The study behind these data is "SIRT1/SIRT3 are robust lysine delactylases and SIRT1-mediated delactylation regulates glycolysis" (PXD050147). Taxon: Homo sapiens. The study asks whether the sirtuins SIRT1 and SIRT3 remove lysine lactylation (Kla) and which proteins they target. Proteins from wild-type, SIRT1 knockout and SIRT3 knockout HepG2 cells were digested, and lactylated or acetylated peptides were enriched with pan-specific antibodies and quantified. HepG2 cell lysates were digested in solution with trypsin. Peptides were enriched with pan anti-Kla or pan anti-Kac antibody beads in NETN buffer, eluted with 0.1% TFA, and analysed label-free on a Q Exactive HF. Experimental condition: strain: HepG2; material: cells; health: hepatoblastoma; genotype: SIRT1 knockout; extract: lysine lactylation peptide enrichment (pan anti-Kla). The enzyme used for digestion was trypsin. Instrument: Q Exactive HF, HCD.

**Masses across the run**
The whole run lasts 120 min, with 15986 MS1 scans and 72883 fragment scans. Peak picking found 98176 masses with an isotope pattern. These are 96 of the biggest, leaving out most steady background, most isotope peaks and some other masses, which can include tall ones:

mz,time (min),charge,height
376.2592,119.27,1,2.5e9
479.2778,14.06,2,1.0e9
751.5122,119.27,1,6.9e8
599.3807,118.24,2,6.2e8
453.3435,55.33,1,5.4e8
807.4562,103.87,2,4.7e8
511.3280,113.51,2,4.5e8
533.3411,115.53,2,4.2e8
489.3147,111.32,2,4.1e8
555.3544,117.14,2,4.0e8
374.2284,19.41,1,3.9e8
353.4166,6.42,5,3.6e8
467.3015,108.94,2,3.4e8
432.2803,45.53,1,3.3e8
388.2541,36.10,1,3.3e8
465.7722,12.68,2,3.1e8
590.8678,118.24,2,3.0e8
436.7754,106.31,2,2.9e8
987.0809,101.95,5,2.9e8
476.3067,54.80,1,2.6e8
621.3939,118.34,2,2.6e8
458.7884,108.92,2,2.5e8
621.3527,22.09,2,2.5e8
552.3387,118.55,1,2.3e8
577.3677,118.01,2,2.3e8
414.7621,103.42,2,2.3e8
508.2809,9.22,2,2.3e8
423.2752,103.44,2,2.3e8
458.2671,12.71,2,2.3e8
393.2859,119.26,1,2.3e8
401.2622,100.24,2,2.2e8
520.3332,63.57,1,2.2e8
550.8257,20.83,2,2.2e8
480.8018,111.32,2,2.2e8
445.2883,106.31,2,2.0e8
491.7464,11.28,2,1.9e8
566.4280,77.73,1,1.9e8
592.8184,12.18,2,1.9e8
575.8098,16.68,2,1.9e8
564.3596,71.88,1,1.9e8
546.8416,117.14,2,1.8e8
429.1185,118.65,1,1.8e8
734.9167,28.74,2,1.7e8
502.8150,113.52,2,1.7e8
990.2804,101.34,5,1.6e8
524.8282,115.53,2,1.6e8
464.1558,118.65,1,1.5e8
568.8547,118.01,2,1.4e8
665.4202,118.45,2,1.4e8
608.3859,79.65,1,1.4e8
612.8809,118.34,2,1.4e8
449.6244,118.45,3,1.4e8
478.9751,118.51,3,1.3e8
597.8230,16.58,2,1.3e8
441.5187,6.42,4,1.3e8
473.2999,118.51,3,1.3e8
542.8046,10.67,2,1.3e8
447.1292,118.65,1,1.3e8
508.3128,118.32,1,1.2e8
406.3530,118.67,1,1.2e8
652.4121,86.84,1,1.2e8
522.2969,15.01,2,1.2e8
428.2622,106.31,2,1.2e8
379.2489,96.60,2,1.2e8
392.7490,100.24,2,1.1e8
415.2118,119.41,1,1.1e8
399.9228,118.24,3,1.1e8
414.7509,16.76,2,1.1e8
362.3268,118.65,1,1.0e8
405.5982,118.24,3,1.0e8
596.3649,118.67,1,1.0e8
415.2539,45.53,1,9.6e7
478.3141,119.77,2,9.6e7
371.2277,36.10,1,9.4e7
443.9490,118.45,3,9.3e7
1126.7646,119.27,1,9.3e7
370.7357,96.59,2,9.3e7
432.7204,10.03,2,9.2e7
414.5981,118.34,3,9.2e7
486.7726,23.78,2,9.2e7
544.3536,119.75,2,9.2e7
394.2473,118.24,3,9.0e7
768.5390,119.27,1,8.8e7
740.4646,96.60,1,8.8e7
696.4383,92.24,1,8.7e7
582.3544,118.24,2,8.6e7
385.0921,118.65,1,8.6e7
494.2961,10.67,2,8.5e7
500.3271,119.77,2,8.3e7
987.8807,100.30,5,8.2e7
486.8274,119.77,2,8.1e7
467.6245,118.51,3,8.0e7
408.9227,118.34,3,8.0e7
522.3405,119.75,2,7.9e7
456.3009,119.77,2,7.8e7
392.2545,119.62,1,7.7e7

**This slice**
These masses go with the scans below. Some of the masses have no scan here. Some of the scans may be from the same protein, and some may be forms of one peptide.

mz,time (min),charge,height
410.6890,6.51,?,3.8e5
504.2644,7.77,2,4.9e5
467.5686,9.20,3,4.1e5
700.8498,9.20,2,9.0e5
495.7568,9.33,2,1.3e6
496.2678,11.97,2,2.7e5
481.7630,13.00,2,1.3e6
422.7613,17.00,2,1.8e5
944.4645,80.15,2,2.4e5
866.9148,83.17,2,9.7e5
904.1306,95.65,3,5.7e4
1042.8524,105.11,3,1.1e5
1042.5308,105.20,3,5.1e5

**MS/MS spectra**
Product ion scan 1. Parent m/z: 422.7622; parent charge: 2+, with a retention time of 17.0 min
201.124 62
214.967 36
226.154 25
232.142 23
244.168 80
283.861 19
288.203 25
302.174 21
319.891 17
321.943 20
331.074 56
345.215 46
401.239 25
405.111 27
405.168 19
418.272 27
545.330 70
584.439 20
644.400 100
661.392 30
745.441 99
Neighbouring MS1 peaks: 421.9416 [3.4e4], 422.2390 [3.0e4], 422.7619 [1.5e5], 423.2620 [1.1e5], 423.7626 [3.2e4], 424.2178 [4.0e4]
Suggested sequence: VTVK[Lactyl]TPK
Probability correct: 0.75
From: Ubiquilin-4 (UBQLN4, Q9NRR5) (or a close relative), if the peptide is right
Peak labels:
201.124 62 b2
214.967 36 ?
226.154 25 y2-H2O
232.142 23 ?
244.168 80 y2
283.861 19 ?
288.203 25 ?
302.174 21 int. K[Lactyl]T
319.891 17 ?
321.943 20 ?
331.074 56 ?
345.215 46 y3
401.239 25 int. TVK[Lactyl]
405.111 27 ?
405.168 19 ?
418.272 27 ?
545.330 70 y4
584.439 20 ?
644.400 100 y5
661.392 30 ?
745.441 99 y6

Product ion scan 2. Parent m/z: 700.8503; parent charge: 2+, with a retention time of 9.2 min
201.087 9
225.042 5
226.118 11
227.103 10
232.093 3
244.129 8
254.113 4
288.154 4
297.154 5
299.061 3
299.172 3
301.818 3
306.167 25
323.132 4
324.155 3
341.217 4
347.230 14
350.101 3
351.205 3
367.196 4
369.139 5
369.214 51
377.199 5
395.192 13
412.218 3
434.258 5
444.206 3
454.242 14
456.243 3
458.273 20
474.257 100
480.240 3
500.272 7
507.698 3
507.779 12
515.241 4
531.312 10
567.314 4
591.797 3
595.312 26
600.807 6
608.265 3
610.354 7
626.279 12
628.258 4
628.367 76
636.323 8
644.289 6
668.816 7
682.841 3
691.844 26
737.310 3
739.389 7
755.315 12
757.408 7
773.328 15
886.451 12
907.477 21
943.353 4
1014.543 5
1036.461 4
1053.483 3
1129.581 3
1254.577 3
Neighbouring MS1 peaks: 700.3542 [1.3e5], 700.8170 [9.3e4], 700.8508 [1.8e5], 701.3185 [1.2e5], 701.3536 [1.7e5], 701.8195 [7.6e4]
Suggested sequence: EAADKEEPPSK[Lactyl]K
Probability correct: 0.90
From: Cleavage and polyadenylation specificity factor subunit 1 (CPSF1, Q10570)
Peak labels:
201.087 9 b2
225.042 5 ?
226.118 11 ?
227.103 10 int. EP
232.093 3 ?
244.129 8 a3
254.113 4 b3-H2O
288.154 4 int. SK[Lactyl]
297.154 5 ?
299.061 3 ?
299.172 3 ?
301.818 3 ?
306.167 25 ?
323.132 4 ?
324.155 3 int. EPP
341.217 4 ?
347.230 14 y2
350.101 3 ?
351.205 3 ?
367.196 4 ?
369.139 5 b4-H2O
369.214 51 ?
377.199 5 ?
395.192 13 ?
412.218 3 ?
434.258 5 y3
444.206 3 int. ADKE
454.242 14 ?
456.243 3 ?
458.273 20 ?
474.257 100 ?
480.240 3 ?
500.272 7 ?
507.698 3 ?
507.779 12 y8 2+
515.241 4 b5
531.312 10 y4
567.314 4 ?
591.797 3 y10-H2O 2+
595.312 26 ?
600.807 6 y10 2+
608.265 3 ?
610.354 7 y5-H2O
626.279 12 b6-H2O
628.258 4 ?
628.367 76 y5
636.323 8 y11 2+
644.289 6 b6
668.816 7 ?
682.841 3 ?
691.844 26 precursor-H2O 2+
737.310 3 ?
739.389 7 y6-H2O
755.315 12 b7-H2O
757.408 7 y6
773.328 15 b7
886.451 12 y7
907.477 21 ?
943.353 4 ?
1014.543 5 y8
1036.461 4 b10-H2O
1053.483 3 ?
1129.581 3 y9
1254.577 3 b11

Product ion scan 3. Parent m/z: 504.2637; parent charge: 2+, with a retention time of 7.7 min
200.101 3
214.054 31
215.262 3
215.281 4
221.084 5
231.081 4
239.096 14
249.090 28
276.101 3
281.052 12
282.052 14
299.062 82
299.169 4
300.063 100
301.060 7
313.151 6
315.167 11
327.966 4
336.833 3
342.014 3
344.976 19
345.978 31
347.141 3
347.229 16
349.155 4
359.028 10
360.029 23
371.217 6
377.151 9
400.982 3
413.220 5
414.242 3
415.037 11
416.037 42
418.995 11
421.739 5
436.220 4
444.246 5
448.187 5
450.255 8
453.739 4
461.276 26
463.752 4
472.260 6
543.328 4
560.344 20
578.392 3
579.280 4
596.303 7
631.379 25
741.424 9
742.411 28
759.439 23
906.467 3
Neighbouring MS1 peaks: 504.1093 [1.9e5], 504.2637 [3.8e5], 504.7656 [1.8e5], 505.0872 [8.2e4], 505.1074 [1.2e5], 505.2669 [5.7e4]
Suggested sequence: TM[Oxidation]QAVNK[Lactyl]K
Probability correct: 0.90
From: Charged multivesicular body protein 2b (CHMP2B, Q9UQN3)
Peak labels:
200.101 3 ?
214.054 31 ?
215.262 3 ?
215.281 4 ?
221.084 5 ?
231.081 4 b2-H2O
239.096 14 ?
249.090 28 b2
276.101 3 ?
281.052 12 ?
282.052 14 ?
299.062 82 ?
299.169 4 ?
300.063 100 ?
301.060 7 ?
313.151 6 b3-CH4SO
315.167 11 ?
327.966 4 ?
336.833 3 ?
342.014 3 ?
344.976 19 ?
345.978 31 ?
347.141 3 int. M[Oxidation]QA
347.229 16 y2
349.155 4 a3
359.028 10 ?
360.029 23 ?
371.217 6 ?
377.151 9 b3
400.982 3 ?
413.220 5 ?
414.242 3 ?
415.037 11 ?
416.037 42 ?
418.995 11 ?
421.739 5 y7-CH4SO 2+
436.220 4 ?
444.246 5 y3-NH3
448.187 5 b4
450.255 8 ?
453.739 4 y7 2+
461.276 26 y3
463.752 4 ?
472.260 6 ?
543.328 4 ?
560.344 20 y4
578.392 3 ?
579.280 4 ?
596.303 7 ?
631.379 25 y5
741.424 9 ?
742.411 28 y6-NH3
759.439 23 y6
906.467 3 y7

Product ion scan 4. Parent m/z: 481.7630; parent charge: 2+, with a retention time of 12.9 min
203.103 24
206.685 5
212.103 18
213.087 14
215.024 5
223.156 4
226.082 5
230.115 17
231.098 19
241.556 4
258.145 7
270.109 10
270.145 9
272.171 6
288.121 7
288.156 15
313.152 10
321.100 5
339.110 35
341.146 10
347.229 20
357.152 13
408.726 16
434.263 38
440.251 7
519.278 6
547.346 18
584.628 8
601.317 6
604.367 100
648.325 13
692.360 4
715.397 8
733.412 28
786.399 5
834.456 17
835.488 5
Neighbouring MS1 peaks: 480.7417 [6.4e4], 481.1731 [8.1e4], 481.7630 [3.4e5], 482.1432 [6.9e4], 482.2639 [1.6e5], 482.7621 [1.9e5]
Suggested sequence: GATEGLSK[Lactyl]K
Probability correct: 0.70
Also possible: GATEGLSKK[Lactyl] (prob. 0.20)
These differ only in where the modification sits.
From: Cleavage and polyadenylation specificity factor subunit 1 (CPSF1, Q10570)
Peak labels (top candidate):
203.103 24 int. TE-CO
206.685 5 ?
212.103 18 b3-H2O
213.087 14 int. TE-H2O
215.024 5 ?
223.156 4 ?
226.082 5 ?
230.115 17 b3
231.098 19 int. TE
241.556 4 ?
258.145 7 int. GLS
270.109 10 int. TEG-H2O
270.145 9 int. SK[Lactyl]-H2O
272.171 6 ?
288.121 7 int. TEG
288.156 15 int. SK[Lactyl]
313.152 10 ?
321.100 5 ?
339.110 35 ?
341.146 10 b4-H2O
347.229 20 y2
357.152 13 ?
408.726 16 y7-H2O 2+
434.263 38 y3
440.251 7 ?
519.278 6 ?
547.346 18 y4
584.628 8 ?
601.317 6 ?
604.367 100 y5
648.325 13 ?
692.360 4 ?
715.397 8 y6-H2O
733.412 28 y6
786.399 5 ?
834.456 17 y7
835.488 5 ?

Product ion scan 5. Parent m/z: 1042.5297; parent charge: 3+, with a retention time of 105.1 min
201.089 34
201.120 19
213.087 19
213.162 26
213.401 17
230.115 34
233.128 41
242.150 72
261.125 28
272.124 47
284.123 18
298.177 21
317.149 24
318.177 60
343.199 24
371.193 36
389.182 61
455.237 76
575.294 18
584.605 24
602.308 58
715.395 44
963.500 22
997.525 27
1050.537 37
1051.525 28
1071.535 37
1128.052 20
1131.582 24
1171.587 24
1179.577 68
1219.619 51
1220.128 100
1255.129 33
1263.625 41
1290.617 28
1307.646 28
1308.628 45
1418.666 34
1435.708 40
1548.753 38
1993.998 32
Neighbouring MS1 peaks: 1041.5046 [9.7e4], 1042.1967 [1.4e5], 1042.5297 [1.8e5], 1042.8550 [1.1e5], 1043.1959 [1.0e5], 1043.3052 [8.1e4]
Suggested sequence: VAAETQSPSLFGSTK[Lactyl]LQQESTFLFHGNK isolated at M+1
Probability correct: 0.90
From: Nuclear pore complex protein Nup50 (NUP50, Q9UKX7)
Peak labels:
201.089 34 int. AE
201.120 19 ?
213.087 19 ?
213.162 26 ?
213.401 17 ?
230.115 34 int. TQ
233.128 41 ?
242.150 72 b3
261.125 28 ?
272.124 47 int. AAE
284.123 18 ?
298.177 21 int. PSL
317.149 24 ?
318.177 60 y3
343.199 24 a4
371.193 36 b4
389.182 61 ?
455.237 76 y4
575.294 18 ?
584.605 24 ?
602.308 58 y5
715.395 44 y6
963.500 22 y8
997.525 27 ?
1050.537 37 y9
1051.525 28 ?
1071.535 37 ?
1128.052 20 ?
1131.582 24 b11
1171.587 24 ?
1179.577 68 y10
1219.619 51 y21 2+
1220.128 100 y21 2+ 13C
1255.129 33 ?
1263.625 41 ?
1290.617 28 y11-NH3
1307.646 28 y11
1308.628 45 ?
1418.666 34 y12-NH3
1435.708 40 y12
1548.753 38 ?
1993.998 32 y17

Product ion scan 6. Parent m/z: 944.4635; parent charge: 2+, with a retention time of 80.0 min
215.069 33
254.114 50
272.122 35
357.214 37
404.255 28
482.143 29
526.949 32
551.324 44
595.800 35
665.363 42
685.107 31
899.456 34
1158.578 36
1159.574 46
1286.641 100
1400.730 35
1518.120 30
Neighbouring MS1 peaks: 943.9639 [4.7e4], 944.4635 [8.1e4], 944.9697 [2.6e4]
Suggested sequence: TDPSSLGATSASFNFGK[Lactyl]K isolated at M+1
Probability correct: 0.40
From: Nuclear pore complex protein Nup50 (NUP50, Q9UKX7), if the peptide is right
Peak labels:
215.069 33 ?
254.114 50 int. PSS-H2O
272.122 35 int. PSS
357.214 37 ?
404.255 28 y3
482.143 29 ?
526.949 32 ?
551.324 44 y4
595.800 35 ?
665.363 42 y5
685.107 31 ?
899.456 34 y7
1158.578 36 y10
1159.574 46 y10 13C
1286.641 100 y12
1400.730 35 ?
1518.120 30 ?

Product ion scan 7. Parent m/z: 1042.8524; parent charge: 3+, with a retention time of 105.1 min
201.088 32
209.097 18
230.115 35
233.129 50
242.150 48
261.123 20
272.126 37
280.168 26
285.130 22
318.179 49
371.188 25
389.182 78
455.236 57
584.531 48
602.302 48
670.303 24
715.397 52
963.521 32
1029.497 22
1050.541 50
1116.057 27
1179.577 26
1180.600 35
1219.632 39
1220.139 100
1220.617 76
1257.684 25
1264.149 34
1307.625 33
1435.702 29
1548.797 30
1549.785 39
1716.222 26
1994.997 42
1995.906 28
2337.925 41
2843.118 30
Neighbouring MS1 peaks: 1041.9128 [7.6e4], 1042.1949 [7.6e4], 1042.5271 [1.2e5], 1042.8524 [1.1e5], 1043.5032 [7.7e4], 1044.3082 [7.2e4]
Suggested sequence: VAAETQ[Deamidated]SPSLFGSTK[Lactyl]LQQESTFLFHGNK isolated at M+1
Probability correct: 0.30
Also possible: VAAETQSPSLFGSTK[Lactyl]LQQESTFLFHGNK isolated at M+2 (prob. 0.05)
The extra dalton could be deamidation or an isotope peak.
From: Nuclear pore complex protein Nup50 (NUP50, Q9UKX7), if the peptide is right
Peak labels (top candidate):
201.088 32 ?
209.097 18 ?
230.115 35 ?
233.129 50 ?
242.150 48 b3
261.123 20 ?
272.126 37 int. AAE
280.168 26 ?
285.130 22 ?
318.179 49 y3
371.188 25 b4
389.182 78 ?
455.236 57 y4
584.531 48 ?
602.302 48 y5
670.303 24 b7-H2O
715.397 52 y6
963.521 32 y8
1029.497 22 b19-H2O 2+
1050.541 50 y9
1116.057 27 ?
1179.577 26 y10
1180.600 35 ?
1219.632 39 y21 2+
1220.139 100 y21 2+ 13C
1220.617 76 ?
1257.684 25 ?
1264.149 34 ?
1307.625 33 y11
1435.702 29 y12
1548.797 30 y13
1549.785 39 ?
1716.222 26 ?
1994.997 42 ?
1995.906 28 ?
2337.925 41 ?
2843.118 30 ?

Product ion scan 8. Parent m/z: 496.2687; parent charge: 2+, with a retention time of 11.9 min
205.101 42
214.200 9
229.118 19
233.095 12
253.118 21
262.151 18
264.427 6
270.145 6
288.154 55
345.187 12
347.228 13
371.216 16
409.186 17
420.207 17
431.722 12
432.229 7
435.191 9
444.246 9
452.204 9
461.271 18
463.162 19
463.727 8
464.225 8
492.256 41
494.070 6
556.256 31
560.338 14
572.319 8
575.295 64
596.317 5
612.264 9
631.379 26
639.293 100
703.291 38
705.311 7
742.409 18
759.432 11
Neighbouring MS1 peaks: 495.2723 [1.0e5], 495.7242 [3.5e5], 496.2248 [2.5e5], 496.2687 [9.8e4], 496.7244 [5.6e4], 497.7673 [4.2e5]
Compared with scan 3, the neutral mass is about 15.99 Da lighter. The peaks in common include scan 3's y2, y3, y4, y5 and y6. Moved by the same mass: scan 3's b2 to 233.095.
Suggested sequence: TMQAVNK[Lactyl]K
Probability correct: 0.90
From: Charged multivesicular body protein 2b (CHMP2B, Q9UQN3)
Peak labels:
205.101 42 a2
214.200 9 ?
229.118 19 ?
233.095 12 b2
253.118 21 ?
262.151 18 ?
264.427 6 ?
270.145 6 ?
288.154 55 ?
345.187 12 ?
347.228 13 y2
371.216 16 ?
409.186 17 ?
420.207 17 ?
431.722 12 ?
432.229 7 ?
435.191 9 ?
444.246 9 y3-NH3
452.204 9 ?
461.271 18 y3
463.162 19 ?
463.727 8 ?
464.225 8 ?
492.256 41 ?
494.070 6 ?
556.256 31 ?
560.338 14 y4
572.319 8 ?
575.295 64 ?
596.317 5 ?
612.264 9 ?
631.379 26 y5
639.293 100 ?
703.291 38 ?
705.311 7 ?
742.409 18 y6-NH3
759.432 11 y6

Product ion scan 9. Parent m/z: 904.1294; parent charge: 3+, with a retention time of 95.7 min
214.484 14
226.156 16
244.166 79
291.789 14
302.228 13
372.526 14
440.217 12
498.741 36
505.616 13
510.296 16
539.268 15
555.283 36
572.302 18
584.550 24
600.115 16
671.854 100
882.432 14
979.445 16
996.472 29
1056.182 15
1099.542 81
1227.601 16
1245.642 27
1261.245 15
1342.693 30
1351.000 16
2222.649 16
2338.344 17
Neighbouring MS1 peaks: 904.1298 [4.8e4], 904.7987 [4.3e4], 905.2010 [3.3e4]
Suggested sequence: PLEGLSNGNNITSAPPFASAK[Lactyl]AAADPK
Probability correct: 0.40
From: Nuclear pore complex protein Nup50 (NUP50, Q9UKX7), if the peptide is right
Peak labels:
214.484 14 ?
226.156 16 y2-H2O
244.166 79 y2
291.789 14 ?
302.228 13 ?
372.526 14 ?
440.217 12 ?
498.741 36 ?
505.616 13 ?
510.296 16 b5
539.268 15 ?
555.283 36 y6-NH3
572.302 18 y6
584.550 24 ?
600.115 16 ?
671.854 100 y13 2+
882.432 14 b9
979.445 16 b10-NH3
996.472 29 b10
1056.182 15 ?
1099.542 81 ?
1227.601 16 ?
1245.642 27 y12
1261.245 15 ?
1342.693 30 y13
1351.000 16 ?
2222.649 16 ?
2338.344 17 ?

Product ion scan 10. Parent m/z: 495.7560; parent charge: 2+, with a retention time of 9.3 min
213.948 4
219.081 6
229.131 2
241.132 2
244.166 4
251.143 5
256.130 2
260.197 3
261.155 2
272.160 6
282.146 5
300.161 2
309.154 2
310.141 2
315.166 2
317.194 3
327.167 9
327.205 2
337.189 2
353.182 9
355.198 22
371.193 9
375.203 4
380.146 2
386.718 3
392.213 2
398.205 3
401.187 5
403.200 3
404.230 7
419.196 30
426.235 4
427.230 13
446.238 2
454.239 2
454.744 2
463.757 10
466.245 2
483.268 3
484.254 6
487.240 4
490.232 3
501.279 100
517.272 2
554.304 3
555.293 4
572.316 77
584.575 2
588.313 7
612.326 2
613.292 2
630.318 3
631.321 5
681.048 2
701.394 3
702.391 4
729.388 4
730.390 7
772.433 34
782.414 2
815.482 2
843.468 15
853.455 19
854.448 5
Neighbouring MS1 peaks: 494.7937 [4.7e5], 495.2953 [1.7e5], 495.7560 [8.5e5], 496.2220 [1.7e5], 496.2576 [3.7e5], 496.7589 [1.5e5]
Suggested sequence: M[Oxidation]AK[Lactyl]APSAAR
Probability correct: 0.90
From: Charged multivesicular body protein 2b (CHMP2B, Q9UQN3)
Peak labels:
213.948 4 ?
219.081 6 b2
229.131 2 y2-NH3
241.132 2 ?
244.166 4 int. AK[Lactyl]-CO
251.143 5 y5 2+
256.130 2 int. APS
260.197 3 ?
261.155 2 ?
272.160 6 int. AK[Lactyl]
282.146 5 ?
300.161 2 ?
309.154 2 ?
310.141 2 ?
315.166 2 ?
317.194 3 y3
327.167 9 int. APSA
327.205 2 ?
337.189 2 ?
353.182 9 ?
355.198 22 b3-CH4SO
371.193 9 ?
375.203 4 ?
380.146 2 ?
386.718 3 y7 2+
392.213 2 ?
398.205 3 ?
401.187 5 b3-H2O
403.200 3 ?
404.230 7 y4
419.196 30 b3
426.235 4 b4-CH4SO
427.230 13 ?
446.238 2 ?
454.239 2 ?
454.744 2 ?
463.757 10 precursor-CH4SO 2+
466.245 2 ?
483.268 3 y5-H2O
484.254 6 y5-NH3
487.240 4 precursor-NH3 2+
490.232 3 b4
501.279 100 y5
517.272 2 ?
554.304 3 y6-H2O
555.293 4 y6-NH3
572.316 77 y6
584.575 2 ?
588.313 7 ?
612.326 2 ?
613.292 2 ?
630.318 3 ?
631.321 5 ?
681.048 2 ?
701.394 3 ?
702.391 4 ?
729.388 4 ?
730.390 7 ?
772.433 34 y7
782.414 2 ?
815.482 2 ?
843.468 15 y8
853.455 19 ?
854.448 5 ?

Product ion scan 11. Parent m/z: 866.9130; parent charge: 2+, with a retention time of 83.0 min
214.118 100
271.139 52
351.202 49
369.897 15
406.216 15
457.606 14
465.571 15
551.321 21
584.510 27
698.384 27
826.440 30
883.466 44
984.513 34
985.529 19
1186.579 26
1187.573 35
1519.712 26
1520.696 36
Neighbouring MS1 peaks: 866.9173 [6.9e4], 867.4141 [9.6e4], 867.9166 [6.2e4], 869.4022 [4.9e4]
Suggested sequence: NVGFESDTGGAFK[Lactyl]GFK
Probability correct: 0.75
From: Nuclear pore complex protein Nup50 (NUP50, Q9UKX7), if the peptide is right
Peak labels:
214.118 100 b2
271.139 52 b3
351.202 49 y3
369.897 15 ?
406.216 15 ?
457.606 14 ?
465.571 15 ?
551.321 21 y4
584.510 27 ?
698.384 27 y5
826.440 30 y7
883.466 44 y8
984.513 34 y9
985.529 19 ?
1186.579 26 y11
1187.573 35 y11 13C
1519.712 26 y14
1520.696 36 ?

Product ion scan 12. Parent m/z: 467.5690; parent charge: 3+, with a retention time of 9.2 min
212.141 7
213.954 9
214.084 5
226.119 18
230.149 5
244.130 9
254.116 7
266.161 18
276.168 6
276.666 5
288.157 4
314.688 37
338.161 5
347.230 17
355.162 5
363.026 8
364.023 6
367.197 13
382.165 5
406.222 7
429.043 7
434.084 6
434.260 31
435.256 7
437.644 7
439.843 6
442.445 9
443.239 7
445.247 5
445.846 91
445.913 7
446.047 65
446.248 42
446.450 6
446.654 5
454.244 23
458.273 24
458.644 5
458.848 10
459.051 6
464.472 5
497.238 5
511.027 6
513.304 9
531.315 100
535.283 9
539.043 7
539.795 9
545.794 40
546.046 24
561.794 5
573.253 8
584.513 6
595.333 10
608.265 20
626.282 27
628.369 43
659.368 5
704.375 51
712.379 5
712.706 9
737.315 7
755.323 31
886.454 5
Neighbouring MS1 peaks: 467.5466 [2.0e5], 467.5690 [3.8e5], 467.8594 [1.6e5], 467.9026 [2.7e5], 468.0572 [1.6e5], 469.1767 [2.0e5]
Suggested sequence: EAADKEEPPSK[Lactyl]K
Probability correct: 0.40
From: Cleavage and polyadenylation specificity factor subunit 1 (CPSF1, Q10570), if the peptide is right
Peak labels:
212.141 7 ?
213.954 9 ?
214.084 5 ?
226.119 18 ?
230.149 5 ?
244.130 9 a3
254.116 7 b3-H2O
266.161 18 y4 2+
276.168 6 ?
276.666 5 ?
288.157 4 ?
314.688 37 y5 2+
338.161 5 ?
347.230 17 y2
355.162 5 ?
363.026 8 ?
364.023 6 ?
367.197 13 ?
382.165 5 ?
406.222 7 ?
429.043 7 ?
434.084 6 ?
434.260 31 y3
435.256 7 ?
437.644 7 ?
439.843 6 ?
442.445 9 ?
443.239 7 ?
445.247 5 ?
445.846 91 ?
445.913 7 ?
446.047 65 ?
446.248 42 ?
446.450 6 ?
446.654 5 ?
454.244 23 ?
458.273 24 ?
458.644 5 ?
458.848 10 ?
459.051 6 ?
464.472 5 ?
497.238 5 b5-H2O
511.027 6 ?
513.304 9 y4-H2O
531.315 100 y4
535.283 9 ?
539.043 7 ?
539.795 9 ?
545.794 40 ?
546.046 24 ?
561.794 5 ?
573.253 8 ?
584.513 6 ?
595.333 10 ?
608.265 20 ?
626.282 27 b6-H2O
628.369 43 y5
659.368 5 ?
704.375 51 ?
712.379 5 ?
712.706 9 ?
737.315 7 ?
755.323 31 b7-H2O
886.454 5 y7

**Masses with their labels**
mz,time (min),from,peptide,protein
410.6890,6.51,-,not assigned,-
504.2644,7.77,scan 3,TM[Oxidation]QAVNK[Lactyl]K,CHMP2B
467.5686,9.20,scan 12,EAADKEEPPSK[Lactyl]K (only a guess),"CPSF1, if the peptide is right"
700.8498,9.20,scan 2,EAADKEEPPSK[Lactyl]K,CPSF1
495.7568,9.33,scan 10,M[Oxidation]AK[Lactyl]APSAAR,CHMP2B
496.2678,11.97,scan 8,TMQAVNK[Lactyl]K,CHMP2B
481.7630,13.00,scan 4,GATEGLSK[Lactyl]K (site uncertain),CPSF1
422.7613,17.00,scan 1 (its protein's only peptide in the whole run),VTVK[Lactyl]TPK (uncertain),"UBQLN4 (or a close relative), if the peptide is right (rests on one peptide)"
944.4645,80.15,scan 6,TDPSSLGATSASFNFGK[Lactyl]K isolated at M+1 (only a guess),"NUP50, if the peptide is right"
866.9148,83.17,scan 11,NVGFESDTGGAFK[Lactyl]GFK (uncertain),"NUP50, if the peptide is right"
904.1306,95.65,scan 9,PLEGLSNGNNITSAPPFASAK[Lactyl]AAADPK (only a guess),"NUP50, if the peptide is right"
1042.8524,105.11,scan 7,VAAETQ[Deamidated]SPSLFGSTK[Lactyl]LQQESTFLFHGNK isolated at M+1 (only a guess),"NUP50, if the peptide is right"
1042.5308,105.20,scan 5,VAAETQSPSLFGSTK[Lactyl]LQQESTFLFHGNK isolated at M+1,NUP50

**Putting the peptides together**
- Scans 2 and 4: 2 peptides of Cleavage and polyadenylation specificity factor subunit 1 (CPSF1, Q10570). These scans cover residues 410-421 and 1318-1326 of its 1443 residues. Scan 12 may belong here too.
- Scans 3, 8 and 10: 2 peptides of Charged multivesicular body protein 2b (CHMP2B, Q9UQN3). These scans cover residues 108-115 and 178-186 of its 213 residues.